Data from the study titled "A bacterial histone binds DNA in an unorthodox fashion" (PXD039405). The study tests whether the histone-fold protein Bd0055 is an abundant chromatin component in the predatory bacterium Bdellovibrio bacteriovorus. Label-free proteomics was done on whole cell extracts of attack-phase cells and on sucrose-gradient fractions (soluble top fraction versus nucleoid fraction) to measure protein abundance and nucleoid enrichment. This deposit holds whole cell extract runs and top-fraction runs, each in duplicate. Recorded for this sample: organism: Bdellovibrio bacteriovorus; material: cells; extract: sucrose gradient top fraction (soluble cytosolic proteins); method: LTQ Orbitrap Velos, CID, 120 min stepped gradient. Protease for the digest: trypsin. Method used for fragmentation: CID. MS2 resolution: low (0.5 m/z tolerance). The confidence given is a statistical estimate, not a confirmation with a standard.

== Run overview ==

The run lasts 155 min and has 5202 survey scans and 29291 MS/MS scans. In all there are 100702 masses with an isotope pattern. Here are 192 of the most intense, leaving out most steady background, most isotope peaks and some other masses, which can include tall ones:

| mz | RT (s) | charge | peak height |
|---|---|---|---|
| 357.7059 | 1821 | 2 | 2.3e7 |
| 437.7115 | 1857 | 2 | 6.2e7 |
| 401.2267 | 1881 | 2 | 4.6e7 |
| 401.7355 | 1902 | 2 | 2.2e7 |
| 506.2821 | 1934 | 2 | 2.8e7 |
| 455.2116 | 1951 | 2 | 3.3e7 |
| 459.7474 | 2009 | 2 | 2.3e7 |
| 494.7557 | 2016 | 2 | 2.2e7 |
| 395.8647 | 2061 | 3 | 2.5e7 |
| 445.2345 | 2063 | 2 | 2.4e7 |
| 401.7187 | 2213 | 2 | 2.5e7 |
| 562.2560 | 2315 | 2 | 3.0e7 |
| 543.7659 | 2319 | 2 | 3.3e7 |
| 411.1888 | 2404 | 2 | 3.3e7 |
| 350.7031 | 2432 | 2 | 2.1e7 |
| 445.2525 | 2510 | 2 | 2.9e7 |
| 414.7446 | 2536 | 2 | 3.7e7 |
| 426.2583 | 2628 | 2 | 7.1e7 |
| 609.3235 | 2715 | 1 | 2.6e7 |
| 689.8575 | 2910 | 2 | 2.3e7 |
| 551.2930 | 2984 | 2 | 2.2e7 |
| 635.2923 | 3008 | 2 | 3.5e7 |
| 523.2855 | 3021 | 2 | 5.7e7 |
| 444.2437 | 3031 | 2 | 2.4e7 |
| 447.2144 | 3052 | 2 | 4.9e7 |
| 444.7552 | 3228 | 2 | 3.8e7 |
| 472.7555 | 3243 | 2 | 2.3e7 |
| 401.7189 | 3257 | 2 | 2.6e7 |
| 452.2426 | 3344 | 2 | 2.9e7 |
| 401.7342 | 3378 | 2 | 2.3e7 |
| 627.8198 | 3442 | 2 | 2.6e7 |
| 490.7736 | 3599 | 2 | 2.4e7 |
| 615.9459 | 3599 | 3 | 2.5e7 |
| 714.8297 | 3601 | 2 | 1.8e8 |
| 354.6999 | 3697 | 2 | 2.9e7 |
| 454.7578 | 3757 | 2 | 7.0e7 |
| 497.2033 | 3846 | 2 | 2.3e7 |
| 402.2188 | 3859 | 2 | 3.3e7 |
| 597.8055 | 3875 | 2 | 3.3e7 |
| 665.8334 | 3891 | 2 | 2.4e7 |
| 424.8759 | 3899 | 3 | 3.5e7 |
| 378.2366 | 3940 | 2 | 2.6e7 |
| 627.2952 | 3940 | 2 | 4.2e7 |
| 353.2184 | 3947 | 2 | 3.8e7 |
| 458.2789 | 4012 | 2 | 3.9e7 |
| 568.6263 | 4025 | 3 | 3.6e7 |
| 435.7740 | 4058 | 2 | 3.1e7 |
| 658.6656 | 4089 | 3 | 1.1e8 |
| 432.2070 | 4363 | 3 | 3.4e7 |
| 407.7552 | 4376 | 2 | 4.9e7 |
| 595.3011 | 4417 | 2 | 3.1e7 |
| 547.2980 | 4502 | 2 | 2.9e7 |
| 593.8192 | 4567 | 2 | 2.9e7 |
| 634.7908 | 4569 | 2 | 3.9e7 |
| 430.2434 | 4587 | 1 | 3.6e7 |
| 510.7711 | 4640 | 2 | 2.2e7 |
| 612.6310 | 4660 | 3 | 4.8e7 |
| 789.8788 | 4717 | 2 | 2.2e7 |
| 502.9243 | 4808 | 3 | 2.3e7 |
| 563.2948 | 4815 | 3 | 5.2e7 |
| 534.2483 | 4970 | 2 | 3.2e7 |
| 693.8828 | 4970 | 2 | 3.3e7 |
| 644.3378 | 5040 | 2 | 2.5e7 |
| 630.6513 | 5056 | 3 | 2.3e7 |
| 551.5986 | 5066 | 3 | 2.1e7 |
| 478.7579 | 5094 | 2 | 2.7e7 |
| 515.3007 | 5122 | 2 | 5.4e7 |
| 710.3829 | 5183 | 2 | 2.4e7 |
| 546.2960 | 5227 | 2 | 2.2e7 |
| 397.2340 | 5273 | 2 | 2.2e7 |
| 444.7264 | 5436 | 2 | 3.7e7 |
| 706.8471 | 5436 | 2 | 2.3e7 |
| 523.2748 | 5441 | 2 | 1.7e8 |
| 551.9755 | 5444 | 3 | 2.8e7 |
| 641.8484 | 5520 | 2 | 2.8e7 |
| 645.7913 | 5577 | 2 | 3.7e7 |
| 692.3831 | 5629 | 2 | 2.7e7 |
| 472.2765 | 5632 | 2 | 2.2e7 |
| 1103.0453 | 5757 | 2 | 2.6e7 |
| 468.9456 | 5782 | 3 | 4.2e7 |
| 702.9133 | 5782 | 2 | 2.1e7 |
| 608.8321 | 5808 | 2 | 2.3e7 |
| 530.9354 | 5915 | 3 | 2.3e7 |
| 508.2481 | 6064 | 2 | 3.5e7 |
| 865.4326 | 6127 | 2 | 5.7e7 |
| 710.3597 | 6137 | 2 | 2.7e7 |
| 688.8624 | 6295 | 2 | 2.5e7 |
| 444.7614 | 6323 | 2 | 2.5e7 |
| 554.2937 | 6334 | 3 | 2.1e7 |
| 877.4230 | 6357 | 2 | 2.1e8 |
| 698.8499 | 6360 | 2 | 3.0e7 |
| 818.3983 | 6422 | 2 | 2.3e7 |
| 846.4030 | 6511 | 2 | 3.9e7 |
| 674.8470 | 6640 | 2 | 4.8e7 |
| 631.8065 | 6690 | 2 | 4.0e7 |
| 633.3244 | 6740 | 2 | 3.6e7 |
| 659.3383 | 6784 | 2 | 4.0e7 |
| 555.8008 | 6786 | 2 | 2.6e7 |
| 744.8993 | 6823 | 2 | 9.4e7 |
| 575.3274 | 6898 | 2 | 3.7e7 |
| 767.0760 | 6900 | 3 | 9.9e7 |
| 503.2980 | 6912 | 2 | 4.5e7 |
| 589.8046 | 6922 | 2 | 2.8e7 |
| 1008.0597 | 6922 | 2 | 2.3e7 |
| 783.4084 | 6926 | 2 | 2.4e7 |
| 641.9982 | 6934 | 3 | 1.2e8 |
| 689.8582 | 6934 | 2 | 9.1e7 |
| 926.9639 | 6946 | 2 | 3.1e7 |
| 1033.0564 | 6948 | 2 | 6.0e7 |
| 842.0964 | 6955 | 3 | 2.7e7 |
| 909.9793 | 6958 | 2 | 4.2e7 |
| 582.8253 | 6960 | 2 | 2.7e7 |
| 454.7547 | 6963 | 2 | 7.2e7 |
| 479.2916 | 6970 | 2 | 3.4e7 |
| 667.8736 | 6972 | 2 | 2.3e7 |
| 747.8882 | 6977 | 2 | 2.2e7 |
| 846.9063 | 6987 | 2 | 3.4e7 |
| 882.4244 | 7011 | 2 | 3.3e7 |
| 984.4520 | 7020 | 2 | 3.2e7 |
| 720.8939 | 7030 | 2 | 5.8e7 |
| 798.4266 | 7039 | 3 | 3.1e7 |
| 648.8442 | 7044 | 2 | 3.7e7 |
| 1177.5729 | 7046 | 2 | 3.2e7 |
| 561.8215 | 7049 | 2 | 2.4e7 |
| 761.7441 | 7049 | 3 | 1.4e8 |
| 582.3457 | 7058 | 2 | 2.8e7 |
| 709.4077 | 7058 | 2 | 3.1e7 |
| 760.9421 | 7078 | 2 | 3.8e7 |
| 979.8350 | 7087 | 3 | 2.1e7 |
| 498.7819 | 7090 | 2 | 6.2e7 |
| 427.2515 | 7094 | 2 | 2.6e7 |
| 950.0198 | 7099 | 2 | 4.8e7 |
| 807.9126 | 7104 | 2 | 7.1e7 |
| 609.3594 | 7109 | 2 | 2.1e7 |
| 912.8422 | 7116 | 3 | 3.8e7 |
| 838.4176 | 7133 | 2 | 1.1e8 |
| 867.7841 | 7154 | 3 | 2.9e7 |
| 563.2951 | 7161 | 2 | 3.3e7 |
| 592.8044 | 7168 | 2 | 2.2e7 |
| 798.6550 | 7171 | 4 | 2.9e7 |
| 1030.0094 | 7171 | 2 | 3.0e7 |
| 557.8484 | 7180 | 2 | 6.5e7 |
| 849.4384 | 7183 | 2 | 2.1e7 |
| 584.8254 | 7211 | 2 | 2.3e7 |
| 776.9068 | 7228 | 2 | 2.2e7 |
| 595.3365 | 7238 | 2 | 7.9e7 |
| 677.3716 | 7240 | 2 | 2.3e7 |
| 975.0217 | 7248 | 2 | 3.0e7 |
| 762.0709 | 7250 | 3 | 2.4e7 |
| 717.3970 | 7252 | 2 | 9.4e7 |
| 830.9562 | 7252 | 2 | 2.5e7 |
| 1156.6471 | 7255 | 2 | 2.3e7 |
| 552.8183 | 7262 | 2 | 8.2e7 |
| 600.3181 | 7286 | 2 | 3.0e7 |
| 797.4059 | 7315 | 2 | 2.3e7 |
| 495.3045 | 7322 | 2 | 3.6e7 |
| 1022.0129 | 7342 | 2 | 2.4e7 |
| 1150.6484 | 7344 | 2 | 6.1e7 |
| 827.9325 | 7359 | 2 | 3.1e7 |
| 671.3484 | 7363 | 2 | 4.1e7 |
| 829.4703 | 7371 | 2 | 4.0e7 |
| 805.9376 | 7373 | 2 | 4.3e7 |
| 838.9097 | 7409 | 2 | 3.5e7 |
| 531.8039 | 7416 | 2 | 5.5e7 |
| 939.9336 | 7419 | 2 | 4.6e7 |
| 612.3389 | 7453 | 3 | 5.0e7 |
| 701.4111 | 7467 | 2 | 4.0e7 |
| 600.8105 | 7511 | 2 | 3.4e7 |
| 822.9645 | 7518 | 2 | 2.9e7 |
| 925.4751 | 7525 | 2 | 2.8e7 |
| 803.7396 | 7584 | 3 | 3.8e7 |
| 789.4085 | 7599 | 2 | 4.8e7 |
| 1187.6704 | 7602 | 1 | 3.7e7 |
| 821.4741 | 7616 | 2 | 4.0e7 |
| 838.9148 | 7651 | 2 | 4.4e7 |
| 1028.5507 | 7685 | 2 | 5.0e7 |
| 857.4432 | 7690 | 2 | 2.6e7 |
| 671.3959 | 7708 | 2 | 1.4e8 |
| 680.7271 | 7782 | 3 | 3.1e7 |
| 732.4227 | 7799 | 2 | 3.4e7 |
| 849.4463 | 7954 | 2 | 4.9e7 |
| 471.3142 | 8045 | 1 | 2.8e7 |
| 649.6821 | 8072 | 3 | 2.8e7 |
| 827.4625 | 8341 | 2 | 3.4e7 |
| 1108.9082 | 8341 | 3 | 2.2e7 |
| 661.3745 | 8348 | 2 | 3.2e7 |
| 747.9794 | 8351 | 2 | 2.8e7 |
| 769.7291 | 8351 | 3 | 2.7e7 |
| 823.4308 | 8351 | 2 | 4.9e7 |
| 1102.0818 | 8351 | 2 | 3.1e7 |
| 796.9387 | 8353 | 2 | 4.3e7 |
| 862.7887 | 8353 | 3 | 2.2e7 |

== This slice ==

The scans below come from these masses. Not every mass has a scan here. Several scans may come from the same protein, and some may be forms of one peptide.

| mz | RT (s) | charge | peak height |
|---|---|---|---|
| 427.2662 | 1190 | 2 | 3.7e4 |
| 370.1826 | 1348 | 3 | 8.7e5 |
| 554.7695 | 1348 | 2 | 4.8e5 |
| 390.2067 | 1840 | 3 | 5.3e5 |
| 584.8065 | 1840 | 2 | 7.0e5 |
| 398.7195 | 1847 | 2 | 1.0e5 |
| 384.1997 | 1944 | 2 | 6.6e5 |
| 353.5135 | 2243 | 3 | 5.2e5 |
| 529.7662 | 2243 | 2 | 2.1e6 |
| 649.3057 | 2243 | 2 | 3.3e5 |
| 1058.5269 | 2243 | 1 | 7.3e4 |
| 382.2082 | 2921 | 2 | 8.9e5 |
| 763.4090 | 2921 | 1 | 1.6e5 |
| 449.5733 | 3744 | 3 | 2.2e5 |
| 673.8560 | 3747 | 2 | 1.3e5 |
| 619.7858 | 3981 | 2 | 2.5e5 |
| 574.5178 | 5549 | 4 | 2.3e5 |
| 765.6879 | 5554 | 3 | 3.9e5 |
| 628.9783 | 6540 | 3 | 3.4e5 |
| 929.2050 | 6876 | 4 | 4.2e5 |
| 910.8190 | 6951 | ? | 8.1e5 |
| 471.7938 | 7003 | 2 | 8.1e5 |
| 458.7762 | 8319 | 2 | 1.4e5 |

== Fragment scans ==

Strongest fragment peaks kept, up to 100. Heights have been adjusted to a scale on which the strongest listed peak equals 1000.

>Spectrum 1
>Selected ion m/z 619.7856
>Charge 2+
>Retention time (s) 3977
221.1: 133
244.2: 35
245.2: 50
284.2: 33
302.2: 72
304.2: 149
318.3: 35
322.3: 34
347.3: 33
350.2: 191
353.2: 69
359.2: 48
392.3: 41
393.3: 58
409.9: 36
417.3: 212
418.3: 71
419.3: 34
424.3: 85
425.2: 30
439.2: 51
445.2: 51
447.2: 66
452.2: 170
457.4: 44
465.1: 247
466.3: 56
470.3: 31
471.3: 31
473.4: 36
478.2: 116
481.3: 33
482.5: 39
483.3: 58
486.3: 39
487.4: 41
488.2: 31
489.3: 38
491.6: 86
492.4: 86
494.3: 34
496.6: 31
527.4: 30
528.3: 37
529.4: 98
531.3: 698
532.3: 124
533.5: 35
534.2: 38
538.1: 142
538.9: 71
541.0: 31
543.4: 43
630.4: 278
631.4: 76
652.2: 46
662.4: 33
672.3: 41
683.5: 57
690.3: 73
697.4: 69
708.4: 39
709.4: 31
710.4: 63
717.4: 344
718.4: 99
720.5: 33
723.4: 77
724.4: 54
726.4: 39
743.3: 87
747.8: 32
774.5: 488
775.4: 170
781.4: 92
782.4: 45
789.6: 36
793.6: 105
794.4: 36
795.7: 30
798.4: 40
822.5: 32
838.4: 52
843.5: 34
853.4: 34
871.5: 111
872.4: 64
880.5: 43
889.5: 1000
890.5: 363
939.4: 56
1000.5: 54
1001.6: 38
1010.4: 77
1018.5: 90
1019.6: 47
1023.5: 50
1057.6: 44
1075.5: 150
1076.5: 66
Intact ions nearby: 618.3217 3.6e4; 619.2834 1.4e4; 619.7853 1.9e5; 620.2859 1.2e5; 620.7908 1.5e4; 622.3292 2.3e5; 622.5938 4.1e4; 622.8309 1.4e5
Candidate: YGEN[+0.9840]GSVNLER (prob. 99%)
Protein: Uncharacterized protein (Bd3697, Q6MH60)
Explained peaks: y2+ 304.2, y3+ 417.3, y4+ 531.3, y5+ 630.4, y6+ 717.4, y7+ 774.5, y8+ 889.5, y9+ 1018.5, y10+ 1075.5, b2+ 221.1, b3+ 350.2, b4+ 465.1, y8-H2O+ 871.5, y9-H2O+ 1000.5, y10-H2O+ 1057.6, y10-H2O++ 529.4, b4-H2O+ 447.2, b7-H2O+ 690.3, y3+ isotope 418.3, b4+ isotope 466.3, y4+ isotope 532.3, y5+ isotope 631.4, y6+ isotope 718.4, y7+ isotope 775.4, y8+ isotope 890.5, y9+ isotope 1019.6, y10+ isotope 1076.5

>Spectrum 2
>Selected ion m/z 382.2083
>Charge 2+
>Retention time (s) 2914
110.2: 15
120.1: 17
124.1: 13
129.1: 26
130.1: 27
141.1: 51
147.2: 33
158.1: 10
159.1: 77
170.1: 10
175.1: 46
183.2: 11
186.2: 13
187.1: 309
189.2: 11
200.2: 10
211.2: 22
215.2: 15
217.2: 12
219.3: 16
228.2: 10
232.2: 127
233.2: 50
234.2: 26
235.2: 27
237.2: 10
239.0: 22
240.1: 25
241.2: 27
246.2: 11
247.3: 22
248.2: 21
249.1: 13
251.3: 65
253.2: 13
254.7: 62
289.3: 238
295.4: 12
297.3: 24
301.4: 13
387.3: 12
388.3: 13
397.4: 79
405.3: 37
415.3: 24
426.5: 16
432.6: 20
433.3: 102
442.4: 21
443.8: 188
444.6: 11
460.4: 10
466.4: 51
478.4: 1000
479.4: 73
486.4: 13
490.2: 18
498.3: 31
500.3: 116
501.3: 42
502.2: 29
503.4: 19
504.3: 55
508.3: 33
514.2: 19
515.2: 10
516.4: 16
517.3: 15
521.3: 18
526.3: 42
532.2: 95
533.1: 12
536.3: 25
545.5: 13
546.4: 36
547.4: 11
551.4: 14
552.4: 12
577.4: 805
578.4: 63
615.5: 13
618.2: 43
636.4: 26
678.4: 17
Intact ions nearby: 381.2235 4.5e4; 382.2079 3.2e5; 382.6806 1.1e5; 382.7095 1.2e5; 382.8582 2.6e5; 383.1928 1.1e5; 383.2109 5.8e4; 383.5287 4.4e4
Candidate: GEVFVGR (prob. 95%)
Protein: Proline--tRNA ligase (proS, Q6MIW2)
Explained peaks: y1+ 175.1, y2+ 232.2, y4+ 478.4, y5+ 577.4, y5++ 289.3, b2+ 187.1, b4+ 433.3, b5+ 532.2, b4-H2O+ 415.3, a2+ 159.1, a4+ 405.3, a5+ 504.3, y4+ isotope 479.4, b5+ isotope 533.1, y5+ isotope 578.4

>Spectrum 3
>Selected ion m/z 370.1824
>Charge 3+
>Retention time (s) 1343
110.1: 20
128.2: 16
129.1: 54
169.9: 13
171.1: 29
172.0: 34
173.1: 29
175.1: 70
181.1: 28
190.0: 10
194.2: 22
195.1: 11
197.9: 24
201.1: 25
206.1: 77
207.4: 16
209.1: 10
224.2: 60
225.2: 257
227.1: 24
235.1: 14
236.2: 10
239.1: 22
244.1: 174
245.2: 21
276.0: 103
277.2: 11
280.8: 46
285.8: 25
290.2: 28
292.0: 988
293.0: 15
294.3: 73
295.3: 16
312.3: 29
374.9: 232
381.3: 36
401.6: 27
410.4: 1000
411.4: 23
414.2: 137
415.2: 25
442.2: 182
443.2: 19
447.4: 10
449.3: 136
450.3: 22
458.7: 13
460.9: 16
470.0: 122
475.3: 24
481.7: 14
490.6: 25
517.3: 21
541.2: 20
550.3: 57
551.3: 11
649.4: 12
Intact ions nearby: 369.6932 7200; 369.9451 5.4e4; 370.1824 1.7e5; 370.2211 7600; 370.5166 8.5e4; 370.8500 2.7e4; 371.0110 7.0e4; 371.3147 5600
Candidate: EC[+57.0215]AVVTHHR (prob. 99%)
Protein: Proline--tRNA ligase (proS, Q6MIW2)
Explained peaks: y1+ 175.1, y2+ 312.3, y3+ 449.3, y3++ 225.2, y4+ 550.3, y4++ 276.0, y5+ 649.4, y6++ 374.9, y7++ 410.4, b2+ 290.2, y2-H2O+ 294.3, b4-H2O+ 442.2, b4-H2O+ isotope 443.2, y3+ isotope 450.3, y4+ isotope 551.3

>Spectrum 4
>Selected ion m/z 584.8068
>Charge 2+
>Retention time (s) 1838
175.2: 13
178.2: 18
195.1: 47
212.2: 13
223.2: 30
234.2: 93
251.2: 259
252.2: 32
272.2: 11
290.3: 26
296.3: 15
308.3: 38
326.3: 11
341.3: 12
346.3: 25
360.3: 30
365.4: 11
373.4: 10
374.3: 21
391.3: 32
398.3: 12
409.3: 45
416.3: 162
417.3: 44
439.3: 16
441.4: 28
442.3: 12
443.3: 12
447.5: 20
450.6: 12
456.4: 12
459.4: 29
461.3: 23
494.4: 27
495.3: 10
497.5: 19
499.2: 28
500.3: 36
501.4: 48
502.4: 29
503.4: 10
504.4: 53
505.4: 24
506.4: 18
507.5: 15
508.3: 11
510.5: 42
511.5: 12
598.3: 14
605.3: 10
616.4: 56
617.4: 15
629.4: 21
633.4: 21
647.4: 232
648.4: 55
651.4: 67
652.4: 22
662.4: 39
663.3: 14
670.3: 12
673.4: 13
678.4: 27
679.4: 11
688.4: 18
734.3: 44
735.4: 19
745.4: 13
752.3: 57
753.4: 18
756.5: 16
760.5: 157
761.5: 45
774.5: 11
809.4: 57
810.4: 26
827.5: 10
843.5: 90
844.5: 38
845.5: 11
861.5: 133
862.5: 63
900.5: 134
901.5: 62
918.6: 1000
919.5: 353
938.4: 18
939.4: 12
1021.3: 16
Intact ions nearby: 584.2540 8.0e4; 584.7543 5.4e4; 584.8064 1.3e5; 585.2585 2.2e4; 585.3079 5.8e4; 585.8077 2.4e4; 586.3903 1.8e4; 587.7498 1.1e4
Candidate: IHGTIEGTANR (prob. 99%)
Protein: Uncharacterized protein (Bd3697, Q6MH60)
Explained peaks: y3+ 360.3, y4+ 461.3, y6+ 647.4, y7+ 760.5, y8+ 861.5, y9+ 918.6, b2+ 251.2, b3+ 308.3, b4+ 409.3, b6+ 651.4, b8+ 809.4, y5-H2O+ 500.3, y5-NH3+ 501.4, y6-H2O+ 629.4, y8-H2O+ 843.5, y9-H2O+ 900.5, b2-NH3+ 234.2, b3-H2O+ 290.3, b4-H2O+ 391.3, b5-H2O+ 504.4, b6-H2O+ 633.4, a2+ 223.2, a5+ 494.4, b5-H2O+ isotope 505.4, y6+ isotope 648.4, b6+ isotope 652.4, y7+ isotope 761.5, b8+ isotope 810.4, y9+ isotope 919.5

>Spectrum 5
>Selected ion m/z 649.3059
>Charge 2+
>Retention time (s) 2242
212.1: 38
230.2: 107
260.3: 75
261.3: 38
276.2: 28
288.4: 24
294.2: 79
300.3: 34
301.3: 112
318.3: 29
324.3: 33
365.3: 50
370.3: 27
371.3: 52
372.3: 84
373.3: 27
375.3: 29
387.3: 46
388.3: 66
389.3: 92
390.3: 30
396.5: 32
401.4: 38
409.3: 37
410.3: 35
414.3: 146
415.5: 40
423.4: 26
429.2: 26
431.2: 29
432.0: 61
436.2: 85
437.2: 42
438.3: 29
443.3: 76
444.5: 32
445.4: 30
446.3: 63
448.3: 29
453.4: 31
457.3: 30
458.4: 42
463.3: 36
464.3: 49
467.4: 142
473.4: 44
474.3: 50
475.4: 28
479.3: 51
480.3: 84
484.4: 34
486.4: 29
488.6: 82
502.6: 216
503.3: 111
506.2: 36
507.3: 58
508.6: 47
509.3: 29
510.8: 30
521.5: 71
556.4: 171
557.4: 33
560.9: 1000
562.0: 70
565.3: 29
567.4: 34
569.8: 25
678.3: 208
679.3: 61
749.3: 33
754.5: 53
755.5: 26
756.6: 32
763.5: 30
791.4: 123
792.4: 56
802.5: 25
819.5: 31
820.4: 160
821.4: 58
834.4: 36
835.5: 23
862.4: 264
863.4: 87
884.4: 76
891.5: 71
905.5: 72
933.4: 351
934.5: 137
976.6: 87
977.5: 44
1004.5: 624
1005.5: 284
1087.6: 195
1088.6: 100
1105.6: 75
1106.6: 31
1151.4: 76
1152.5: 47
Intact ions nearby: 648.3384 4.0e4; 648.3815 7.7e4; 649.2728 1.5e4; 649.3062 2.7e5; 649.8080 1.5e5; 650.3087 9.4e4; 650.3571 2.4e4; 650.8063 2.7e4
Candidate: no confident match

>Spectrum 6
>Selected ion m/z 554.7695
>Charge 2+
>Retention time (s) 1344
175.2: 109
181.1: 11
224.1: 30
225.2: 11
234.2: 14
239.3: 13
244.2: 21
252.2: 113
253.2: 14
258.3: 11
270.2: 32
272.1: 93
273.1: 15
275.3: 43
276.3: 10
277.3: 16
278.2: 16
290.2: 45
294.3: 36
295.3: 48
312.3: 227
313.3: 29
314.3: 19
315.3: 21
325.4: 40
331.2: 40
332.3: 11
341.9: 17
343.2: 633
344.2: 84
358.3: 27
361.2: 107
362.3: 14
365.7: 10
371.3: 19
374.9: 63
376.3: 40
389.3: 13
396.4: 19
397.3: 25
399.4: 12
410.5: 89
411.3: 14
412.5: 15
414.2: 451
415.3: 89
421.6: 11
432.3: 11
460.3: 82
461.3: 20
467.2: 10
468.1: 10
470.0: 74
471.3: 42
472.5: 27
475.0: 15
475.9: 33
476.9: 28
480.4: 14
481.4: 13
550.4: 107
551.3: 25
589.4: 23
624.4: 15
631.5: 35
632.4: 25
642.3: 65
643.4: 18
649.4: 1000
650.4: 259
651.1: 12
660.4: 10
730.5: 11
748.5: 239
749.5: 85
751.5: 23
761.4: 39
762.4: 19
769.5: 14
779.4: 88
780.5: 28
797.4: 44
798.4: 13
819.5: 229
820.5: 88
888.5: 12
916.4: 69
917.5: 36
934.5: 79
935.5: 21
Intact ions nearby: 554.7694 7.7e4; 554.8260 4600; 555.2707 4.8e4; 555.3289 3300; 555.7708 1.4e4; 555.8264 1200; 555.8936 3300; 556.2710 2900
The same neutral mass as scan 3, at another charge and at about the same time. Shared peaks include scan 3's b2+, y1+, y2+, y4+, y5+, y6++ and y7++.
Candidate: EC[+57.0215]AVVTHHR (prob. 99%)
Protein: Proline--tRNA ligase (proS, Q6MIW2)
Explained peaks: y1+ 175.2, y2+ 312.3, y4+ 550.4, y5+ 649.4, y5++ 325.4, y6+ 748.5, y6++ 374.9, y7+ 819.5, y7++ 410.5, b2+ 290.2, b3+ 361.2, b4+ 460.3, b7+ 797.4, b8+ 934.5, y2-H2O+ 294.3, y2-NH3+ 295.3, y5-H2O+ 631.5, b2-H2O+ 272.1, b3-H2O+ 343.2, b6-H2O+ 642.3, b7-H2O+ 779.4, b8-H2O+ 916.4, b3+ isotope 362.3, b4+ isotope 461.3, y4+ isotope 551.3, b6-H2O+ isotope 643.4, y5+ isotope 650.4, y6+ isotope 749.5, b7-H2O+ isotope 780.5, b7+ isotope 798.4, y7+ isotope 820.5, b8-H2O+ isotope 917.5, b8+ isotope 935.5

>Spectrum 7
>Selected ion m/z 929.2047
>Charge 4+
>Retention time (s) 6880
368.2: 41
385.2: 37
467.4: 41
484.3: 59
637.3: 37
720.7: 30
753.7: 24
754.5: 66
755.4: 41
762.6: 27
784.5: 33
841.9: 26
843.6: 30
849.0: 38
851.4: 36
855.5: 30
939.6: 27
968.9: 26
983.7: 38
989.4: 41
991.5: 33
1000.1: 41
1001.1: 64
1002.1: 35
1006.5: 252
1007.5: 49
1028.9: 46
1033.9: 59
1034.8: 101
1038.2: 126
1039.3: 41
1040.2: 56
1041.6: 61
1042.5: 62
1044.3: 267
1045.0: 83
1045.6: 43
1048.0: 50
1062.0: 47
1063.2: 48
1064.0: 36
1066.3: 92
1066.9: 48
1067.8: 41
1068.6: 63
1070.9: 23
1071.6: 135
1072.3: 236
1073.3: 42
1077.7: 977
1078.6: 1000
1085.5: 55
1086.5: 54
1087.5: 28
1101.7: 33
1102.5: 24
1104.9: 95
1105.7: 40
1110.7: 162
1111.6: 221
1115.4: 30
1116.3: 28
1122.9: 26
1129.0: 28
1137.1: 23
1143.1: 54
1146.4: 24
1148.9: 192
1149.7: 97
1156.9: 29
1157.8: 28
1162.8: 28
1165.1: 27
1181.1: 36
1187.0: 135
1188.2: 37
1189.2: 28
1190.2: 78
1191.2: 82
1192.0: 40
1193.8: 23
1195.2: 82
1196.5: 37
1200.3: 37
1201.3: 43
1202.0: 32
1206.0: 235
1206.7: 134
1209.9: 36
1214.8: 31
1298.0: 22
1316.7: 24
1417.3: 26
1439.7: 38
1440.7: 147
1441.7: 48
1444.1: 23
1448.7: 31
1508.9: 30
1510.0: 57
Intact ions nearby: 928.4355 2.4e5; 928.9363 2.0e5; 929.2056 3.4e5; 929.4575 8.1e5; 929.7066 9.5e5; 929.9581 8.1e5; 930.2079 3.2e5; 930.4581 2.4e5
Candidate: no reliable match

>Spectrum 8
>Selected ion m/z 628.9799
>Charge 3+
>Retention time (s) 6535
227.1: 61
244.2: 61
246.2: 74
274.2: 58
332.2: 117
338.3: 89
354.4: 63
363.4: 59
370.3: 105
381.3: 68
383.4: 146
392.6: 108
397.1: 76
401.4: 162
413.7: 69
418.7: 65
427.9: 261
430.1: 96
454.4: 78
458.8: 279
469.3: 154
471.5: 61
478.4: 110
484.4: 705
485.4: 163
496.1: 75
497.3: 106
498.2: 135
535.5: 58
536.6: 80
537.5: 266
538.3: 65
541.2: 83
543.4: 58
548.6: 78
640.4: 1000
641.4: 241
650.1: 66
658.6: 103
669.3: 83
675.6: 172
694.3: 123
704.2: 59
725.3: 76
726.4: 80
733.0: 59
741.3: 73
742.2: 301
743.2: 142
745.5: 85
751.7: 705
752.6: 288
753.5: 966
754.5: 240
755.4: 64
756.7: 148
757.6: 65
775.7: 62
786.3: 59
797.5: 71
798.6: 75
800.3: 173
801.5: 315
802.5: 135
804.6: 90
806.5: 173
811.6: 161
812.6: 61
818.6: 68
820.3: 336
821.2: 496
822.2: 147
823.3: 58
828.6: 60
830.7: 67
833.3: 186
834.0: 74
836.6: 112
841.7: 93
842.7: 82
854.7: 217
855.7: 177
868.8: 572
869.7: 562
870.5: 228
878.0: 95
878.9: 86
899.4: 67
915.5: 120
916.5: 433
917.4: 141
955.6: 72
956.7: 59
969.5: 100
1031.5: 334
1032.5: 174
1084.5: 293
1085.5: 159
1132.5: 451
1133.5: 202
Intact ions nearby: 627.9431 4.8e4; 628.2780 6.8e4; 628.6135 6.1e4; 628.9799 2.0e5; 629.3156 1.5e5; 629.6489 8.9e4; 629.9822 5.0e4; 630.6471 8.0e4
Candidate: SRPLDAITDDWMTHVK (prob. 99%)
Protein: Uncharacterized protein (Bd3697, Q6MH60)
Explained peaks: y2+ 246.2, y3+ 383.4, y4+ 484.4, y6+ 801.5, y6++ 401.4, y7+ 916.5, y7++ 458.8, y8+ 1031.5, y9+ 1132.5, b2+ 244.2, b4+ 454.4, b6+ 640.4, b7+ 753.5, b8+ 854.7, b8++ 427.9, b9+ 969.5, b10+ 1084.5, b13++ 751.7, b14++ 820.3, b14-H2O++ 811.6, b6+ isotope 641.4, b7+ isotope 754.5, y6+ isotope 802.5, y7+ isotope 917.4, y8+ isotope 1032.5, b10+ isotope 1085.5, y9+ isotope 1133.5

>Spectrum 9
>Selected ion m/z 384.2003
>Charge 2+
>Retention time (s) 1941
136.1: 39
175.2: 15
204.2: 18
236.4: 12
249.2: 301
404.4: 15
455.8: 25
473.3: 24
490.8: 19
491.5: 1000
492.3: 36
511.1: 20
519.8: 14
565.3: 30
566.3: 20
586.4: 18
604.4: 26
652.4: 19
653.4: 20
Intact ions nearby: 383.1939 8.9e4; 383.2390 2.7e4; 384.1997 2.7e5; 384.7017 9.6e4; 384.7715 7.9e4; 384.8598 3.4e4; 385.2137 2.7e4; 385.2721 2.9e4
Candidate: YLSAEGK (prob. 80%)
Protein: Proline--tRNA ligase (proS, Q6MIW2), if the peptide is right
Explained peaks: y2+ 204.2, y5+ 491.5, y6+ 604.4, y5-H2O+ 473.3, a2+ 249.2, y5+ isotope 492.3

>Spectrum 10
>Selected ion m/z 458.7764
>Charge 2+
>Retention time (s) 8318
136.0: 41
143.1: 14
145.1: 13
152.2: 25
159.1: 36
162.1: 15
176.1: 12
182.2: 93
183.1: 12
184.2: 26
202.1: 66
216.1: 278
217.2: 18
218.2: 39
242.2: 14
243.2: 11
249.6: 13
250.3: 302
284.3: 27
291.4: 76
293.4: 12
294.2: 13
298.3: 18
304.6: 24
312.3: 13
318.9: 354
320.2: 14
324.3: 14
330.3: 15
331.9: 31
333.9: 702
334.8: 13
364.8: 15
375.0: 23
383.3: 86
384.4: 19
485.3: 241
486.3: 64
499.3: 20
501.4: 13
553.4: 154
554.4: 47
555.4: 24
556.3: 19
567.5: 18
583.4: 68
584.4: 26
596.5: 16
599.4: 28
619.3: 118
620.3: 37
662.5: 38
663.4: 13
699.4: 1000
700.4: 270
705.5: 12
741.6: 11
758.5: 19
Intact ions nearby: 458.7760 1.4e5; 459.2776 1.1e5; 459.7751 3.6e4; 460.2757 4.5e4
Candidate: unidentified

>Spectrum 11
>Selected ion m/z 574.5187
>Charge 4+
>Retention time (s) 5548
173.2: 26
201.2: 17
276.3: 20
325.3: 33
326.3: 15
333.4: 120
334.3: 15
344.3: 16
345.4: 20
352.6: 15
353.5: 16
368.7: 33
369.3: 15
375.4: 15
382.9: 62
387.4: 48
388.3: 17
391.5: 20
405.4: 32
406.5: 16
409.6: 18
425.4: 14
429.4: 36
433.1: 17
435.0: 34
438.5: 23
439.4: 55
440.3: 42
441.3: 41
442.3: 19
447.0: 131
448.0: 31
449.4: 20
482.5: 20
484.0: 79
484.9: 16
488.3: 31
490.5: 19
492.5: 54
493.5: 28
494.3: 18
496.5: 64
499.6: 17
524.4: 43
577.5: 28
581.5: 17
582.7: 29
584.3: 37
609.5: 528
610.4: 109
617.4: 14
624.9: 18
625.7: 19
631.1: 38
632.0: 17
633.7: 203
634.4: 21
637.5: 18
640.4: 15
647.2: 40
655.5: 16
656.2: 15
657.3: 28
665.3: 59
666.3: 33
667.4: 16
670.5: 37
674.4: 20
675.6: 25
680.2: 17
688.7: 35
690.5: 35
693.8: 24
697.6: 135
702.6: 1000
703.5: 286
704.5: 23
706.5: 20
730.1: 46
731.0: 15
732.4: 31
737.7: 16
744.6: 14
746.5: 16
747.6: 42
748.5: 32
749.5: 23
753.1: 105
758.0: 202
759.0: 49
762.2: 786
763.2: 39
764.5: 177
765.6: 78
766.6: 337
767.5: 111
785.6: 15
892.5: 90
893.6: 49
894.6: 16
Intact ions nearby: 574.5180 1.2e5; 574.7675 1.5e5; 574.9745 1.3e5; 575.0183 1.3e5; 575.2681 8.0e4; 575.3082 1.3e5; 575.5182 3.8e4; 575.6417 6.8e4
Candidate: KFEYPVQWGIDM[+15.9949]QSEHER (prob. 99%)
Protein: Asparagine--tRNA ligase (asnS, Q6MP15)
Explained peaks: y5+ 657.3, y10++ 609.5, y11++ 702.6, y12++ 766.6, b2+ 276.3, b3+ 405.4, b5+ 665.3, b5++ 333.4, b6+ 764.5, b7+ 892.5, b7++ 447.0, b5+ isotope 666.3, b6+ isotope 765.6, b7+ isotope 893.6

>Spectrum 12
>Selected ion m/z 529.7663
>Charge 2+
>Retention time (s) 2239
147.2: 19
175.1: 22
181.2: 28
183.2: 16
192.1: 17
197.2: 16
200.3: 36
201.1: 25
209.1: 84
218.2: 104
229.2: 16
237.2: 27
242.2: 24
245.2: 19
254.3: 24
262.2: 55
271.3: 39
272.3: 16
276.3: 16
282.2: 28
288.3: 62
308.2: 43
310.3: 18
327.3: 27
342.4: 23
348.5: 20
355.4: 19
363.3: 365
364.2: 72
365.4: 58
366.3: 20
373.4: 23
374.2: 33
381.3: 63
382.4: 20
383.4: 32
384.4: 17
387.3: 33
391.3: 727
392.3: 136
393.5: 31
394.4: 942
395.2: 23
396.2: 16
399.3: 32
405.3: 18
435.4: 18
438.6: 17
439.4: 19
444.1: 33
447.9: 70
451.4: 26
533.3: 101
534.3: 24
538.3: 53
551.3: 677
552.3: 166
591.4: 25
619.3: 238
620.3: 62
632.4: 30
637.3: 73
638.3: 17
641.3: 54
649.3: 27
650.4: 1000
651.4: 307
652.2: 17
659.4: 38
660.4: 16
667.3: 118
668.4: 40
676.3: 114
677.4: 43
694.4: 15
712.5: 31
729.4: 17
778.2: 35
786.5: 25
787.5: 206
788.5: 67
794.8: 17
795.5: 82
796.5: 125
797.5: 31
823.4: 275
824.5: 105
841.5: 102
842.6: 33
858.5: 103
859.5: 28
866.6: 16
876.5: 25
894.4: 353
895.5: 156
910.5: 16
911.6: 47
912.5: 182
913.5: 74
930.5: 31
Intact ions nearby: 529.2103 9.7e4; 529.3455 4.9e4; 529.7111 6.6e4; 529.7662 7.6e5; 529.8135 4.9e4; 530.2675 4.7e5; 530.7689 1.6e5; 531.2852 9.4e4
Candidate: EAAHVEGFAK (prob. 99%)
Protein: Proline--tRNA ligase (proS, Q6MIW2)
Explained peaks: y2+ 218.2, y5+ 551.3, y6+ 650.4, y7+ 787.5, y7++ 394.4, y8+ 858.5, b6+ 637.3, b9+ 912.5, y2-H2O+ 200.3, y5-H2O+ 533.3, y6-H2O+ 632.4, y9-H2O+ 911.6, b3-H2O+ 254.3, b4-H2O+ 391.3, b6-H2O+ 619.3, b7-H2O+ 676.3, b8-H2O+ 823.4, b9-H2O+ 894.4, a4+ 381.3, b8+ or y8-NH3+ 841.5, b4-H2O+ isotope 392.3, y5+ isotope 552.3, b6-H2O+ isotope 620.3, b6+ isotope 638.3, y6+ isotope 651.4, b7-H2O+ isotope 677.4, y7+ isotope 788.5, b8-H2O+ isotope 824.5, y8+ isotope 859.5, b9-H2O+ isotope 895.5, b9+ isotope 913.5

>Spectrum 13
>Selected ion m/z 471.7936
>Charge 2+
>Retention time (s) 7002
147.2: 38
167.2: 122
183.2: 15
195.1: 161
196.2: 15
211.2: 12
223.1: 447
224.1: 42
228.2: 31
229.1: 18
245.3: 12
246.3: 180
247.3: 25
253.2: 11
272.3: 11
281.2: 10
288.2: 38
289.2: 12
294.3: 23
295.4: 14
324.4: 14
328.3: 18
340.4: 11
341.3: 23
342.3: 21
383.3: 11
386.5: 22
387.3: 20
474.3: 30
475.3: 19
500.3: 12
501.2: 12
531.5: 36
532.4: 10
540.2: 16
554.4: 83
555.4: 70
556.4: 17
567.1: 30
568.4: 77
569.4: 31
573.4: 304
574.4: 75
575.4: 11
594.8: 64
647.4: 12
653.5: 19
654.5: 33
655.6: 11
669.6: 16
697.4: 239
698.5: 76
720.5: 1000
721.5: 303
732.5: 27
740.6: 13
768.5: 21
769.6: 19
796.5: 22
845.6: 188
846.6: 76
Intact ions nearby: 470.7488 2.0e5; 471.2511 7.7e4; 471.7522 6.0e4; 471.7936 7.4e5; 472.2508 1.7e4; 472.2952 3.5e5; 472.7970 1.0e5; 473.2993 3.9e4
Candidate: not identified

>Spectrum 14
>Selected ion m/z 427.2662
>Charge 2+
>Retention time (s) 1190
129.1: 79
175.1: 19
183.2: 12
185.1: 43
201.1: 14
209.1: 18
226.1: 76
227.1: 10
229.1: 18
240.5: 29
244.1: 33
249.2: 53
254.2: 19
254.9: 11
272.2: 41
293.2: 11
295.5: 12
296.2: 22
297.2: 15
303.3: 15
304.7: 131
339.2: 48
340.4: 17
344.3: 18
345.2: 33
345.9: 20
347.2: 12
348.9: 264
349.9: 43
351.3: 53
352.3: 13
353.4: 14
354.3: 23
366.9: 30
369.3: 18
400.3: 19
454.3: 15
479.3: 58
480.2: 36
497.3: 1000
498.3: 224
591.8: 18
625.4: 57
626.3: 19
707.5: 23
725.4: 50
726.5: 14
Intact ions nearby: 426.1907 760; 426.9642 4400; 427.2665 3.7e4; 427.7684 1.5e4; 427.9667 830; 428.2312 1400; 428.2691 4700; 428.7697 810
Candidate: LDKPPRK (prob. 85%)
Protein: Asparagine--tRNA ligase (asnS, Q6MP15)
Explained peaks: y4+ 497.3, y4++ 249.2, y5+ 625.4, b6+ 707.5, y1-H2O+ 129.1, y4-H2O+ 479.3, b3-H2O+ 339.2, y5-NH3++ or y5-H2O++ 304.7, y4+ isotope 498.3, y5+ isotope 626.3

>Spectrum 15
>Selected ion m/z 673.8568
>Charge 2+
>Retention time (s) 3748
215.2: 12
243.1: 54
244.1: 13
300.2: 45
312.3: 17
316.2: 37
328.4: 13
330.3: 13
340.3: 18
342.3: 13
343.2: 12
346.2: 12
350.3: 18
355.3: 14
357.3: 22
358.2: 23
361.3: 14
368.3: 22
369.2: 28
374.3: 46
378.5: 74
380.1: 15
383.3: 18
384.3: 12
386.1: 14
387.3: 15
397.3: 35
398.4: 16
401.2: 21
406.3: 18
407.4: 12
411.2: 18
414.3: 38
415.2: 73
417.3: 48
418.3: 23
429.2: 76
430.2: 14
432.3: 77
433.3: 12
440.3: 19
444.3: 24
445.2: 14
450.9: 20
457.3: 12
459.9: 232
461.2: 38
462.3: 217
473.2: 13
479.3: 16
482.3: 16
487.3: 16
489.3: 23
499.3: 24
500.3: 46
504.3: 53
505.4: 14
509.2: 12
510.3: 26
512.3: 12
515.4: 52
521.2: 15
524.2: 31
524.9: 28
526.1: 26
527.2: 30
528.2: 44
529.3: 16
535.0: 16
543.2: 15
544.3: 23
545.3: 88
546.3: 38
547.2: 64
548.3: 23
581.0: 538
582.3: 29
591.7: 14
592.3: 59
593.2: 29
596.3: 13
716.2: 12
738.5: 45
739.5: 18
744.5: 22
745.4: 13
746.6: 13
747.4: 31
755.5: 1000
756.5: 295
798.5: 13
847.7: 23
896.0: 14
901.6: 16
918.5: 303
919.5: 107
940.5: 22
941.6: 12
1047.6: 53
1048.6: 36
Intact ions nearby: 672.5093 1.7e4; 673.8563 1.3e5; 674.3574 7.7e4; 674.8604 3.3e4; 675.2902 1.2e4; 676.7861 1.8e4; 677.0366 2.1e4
Candidate: ADLEYPLQNKR (prob. 99%)
Protein: Asparagine--tRNA ligase (asnS, Q6MP15)
Explained peaks: y3+ 417.3, y4+ 545.3, y6+ 755.5, y7+ 918.5, y7++ 459.9, y8+ 1047.6, y9++ 581.0, b3+ 300.2, b4+ 429.2, b5+ 592.3, y4-NH3+ 528.2, y6-NH3+ 738.5, a4+ 401.2, b4+ isotope 430.2, y4-NH3+ isotope 529.3, y4+ isotope 546.3, b5+ isotope 593.2, y6-NH3+ isotope 739.5, y6+ isotope 756.5, y7+ isotope 919.5, y8+ isotope 1048.6

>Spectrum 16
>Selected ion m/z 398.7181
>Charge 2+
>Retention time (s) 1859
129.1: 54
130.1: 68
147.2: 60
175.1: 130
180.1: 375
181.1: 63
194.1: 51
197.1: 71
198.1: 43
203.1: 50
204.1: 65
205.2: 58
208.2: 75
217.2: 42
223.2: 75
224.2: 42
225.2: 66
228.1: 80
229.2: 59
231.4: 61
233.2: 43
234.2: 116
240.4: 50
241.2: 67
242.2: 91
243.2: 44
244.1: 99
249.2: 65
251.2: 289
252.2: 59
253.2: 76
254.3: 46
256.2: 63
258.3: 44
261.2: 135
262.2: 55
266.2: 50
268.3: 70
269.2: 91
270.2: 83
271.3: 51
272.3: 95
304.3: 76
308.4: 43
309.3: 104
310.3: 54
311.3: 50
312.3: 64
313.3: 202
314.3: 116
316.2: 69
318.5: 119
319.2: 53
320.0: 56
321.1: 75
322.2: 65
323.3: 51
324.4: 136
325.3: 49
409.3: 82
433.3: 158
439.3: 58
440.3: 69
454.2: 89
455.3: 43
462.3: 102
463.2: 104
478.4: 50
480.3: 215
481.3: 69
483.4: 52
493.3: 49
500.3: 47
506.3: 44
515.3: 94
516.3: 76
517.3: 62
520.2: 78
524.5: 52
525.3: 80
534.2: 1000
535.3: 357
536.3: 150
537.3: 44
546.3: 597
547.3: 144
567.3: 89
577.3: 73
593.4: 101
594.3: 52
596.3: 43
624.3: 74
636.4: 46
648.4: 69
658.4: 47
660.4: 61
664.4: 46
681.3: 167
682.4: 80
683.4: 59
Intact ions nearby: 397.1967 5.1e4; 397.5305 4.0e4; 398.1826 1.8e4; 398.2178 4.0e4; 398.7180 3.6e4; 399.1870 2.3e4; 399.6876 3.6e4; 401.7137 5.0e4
Candidate: IHLDGNK (prob. 85%)
Protein: Protein YecV (yecV, P0DSF6, Escherichia coli)
Explained peaks: y1+ 147.2, y2+ 261.2, y4+ 433.3, y5+ 546.3, b2+ 251.2, y1-H2O+ 129.1, y1-NH3+ 130.1, y2-NH3+ 244.1, b2-H2O+ 233.2, a2+ 223.2, y5+ isotope 547.3

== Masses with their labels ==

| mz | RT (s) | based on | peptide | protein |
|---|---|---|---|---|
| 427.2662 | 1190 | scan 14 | LDKPPRK | asnS |
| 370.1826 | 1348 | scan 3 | EC[+57.0215]AVVTHHR | proS |
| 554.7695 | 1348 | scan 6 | EC[+57.0215]AVVTHHR | proS |
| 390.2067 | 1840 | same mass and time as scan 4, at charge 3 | IHGTIEGTANR | Uncharacterized protein (Q6MH60) |
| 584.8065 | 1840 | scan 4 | IHGTIEGTANR | Uncharacterized protein (Q6MH60) |
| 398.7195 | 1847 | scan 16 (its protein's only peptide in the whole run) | IHLDGNK | yecV (rests on one peptide) |
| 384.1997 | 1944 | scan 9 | YLSAEGK (uncertain) | proS, if the peptide is right |
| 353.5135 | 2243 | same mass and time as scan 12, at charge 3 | EAAHVEGFAK | proS |
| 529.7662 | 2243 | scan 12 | EAAHVEGFAK | proS |
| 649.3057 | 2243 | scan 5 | unknown | - |
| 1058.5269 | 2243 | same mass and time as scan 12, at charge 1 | EAAHVEGFAK | proS |
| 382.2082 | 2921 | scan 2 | GEVFVGR | proS |
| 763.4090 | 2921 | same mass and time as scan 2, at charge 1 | GEVFVGR | proS |
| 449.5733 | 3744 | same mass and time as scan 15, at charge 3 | ADLEYPLQNKR | asnS |
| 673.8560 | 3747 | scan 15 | ADLEYPLQNKR | asnS |
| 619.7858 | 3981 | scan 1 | YGEN[+0.9840]GSVNLER | Uncharacterized protein (Q6MH60) |
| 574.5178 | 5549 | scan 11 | KFEYPVQWGIDM[+15.9949]QSEHER | asnS |
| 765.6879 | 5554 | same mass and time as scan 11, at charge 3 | KFEYPVQWGIDM[+15.9949]QSEHER | asnS |
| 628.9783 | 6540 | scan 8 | SRPLDAITDDWMTHVK | Uncharacterized protein (Q6MH60) |
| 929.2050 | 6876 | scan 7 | unknown | - |
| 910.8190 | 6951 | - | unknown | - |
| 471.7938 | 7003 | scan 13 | unknown | - |
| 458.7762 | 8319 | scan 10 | unknown | - |

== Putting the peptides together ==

- Scans 1, 4 and 8: 3 peptides of Uncharacterized protein (Bd3697, Q6MH60). These scans cover residues 243-258, 267-277 and 288-298 of its 395 residues.
- Scans 2, 3, 6 and 12: 3 peptides of Proline--tRNA ligase (proS, Q6MIW2). These scans cover residues 80-98 and 374-380 of its 499 residues. Scan 9 may belong here too.
- Scans 11, 14 and 15: 3 peptides of Asparagine--tRNA ligase (asnS, Q6MP15). These scans cover residues 153-163, 232-238 and 374-391 of its 514 residues.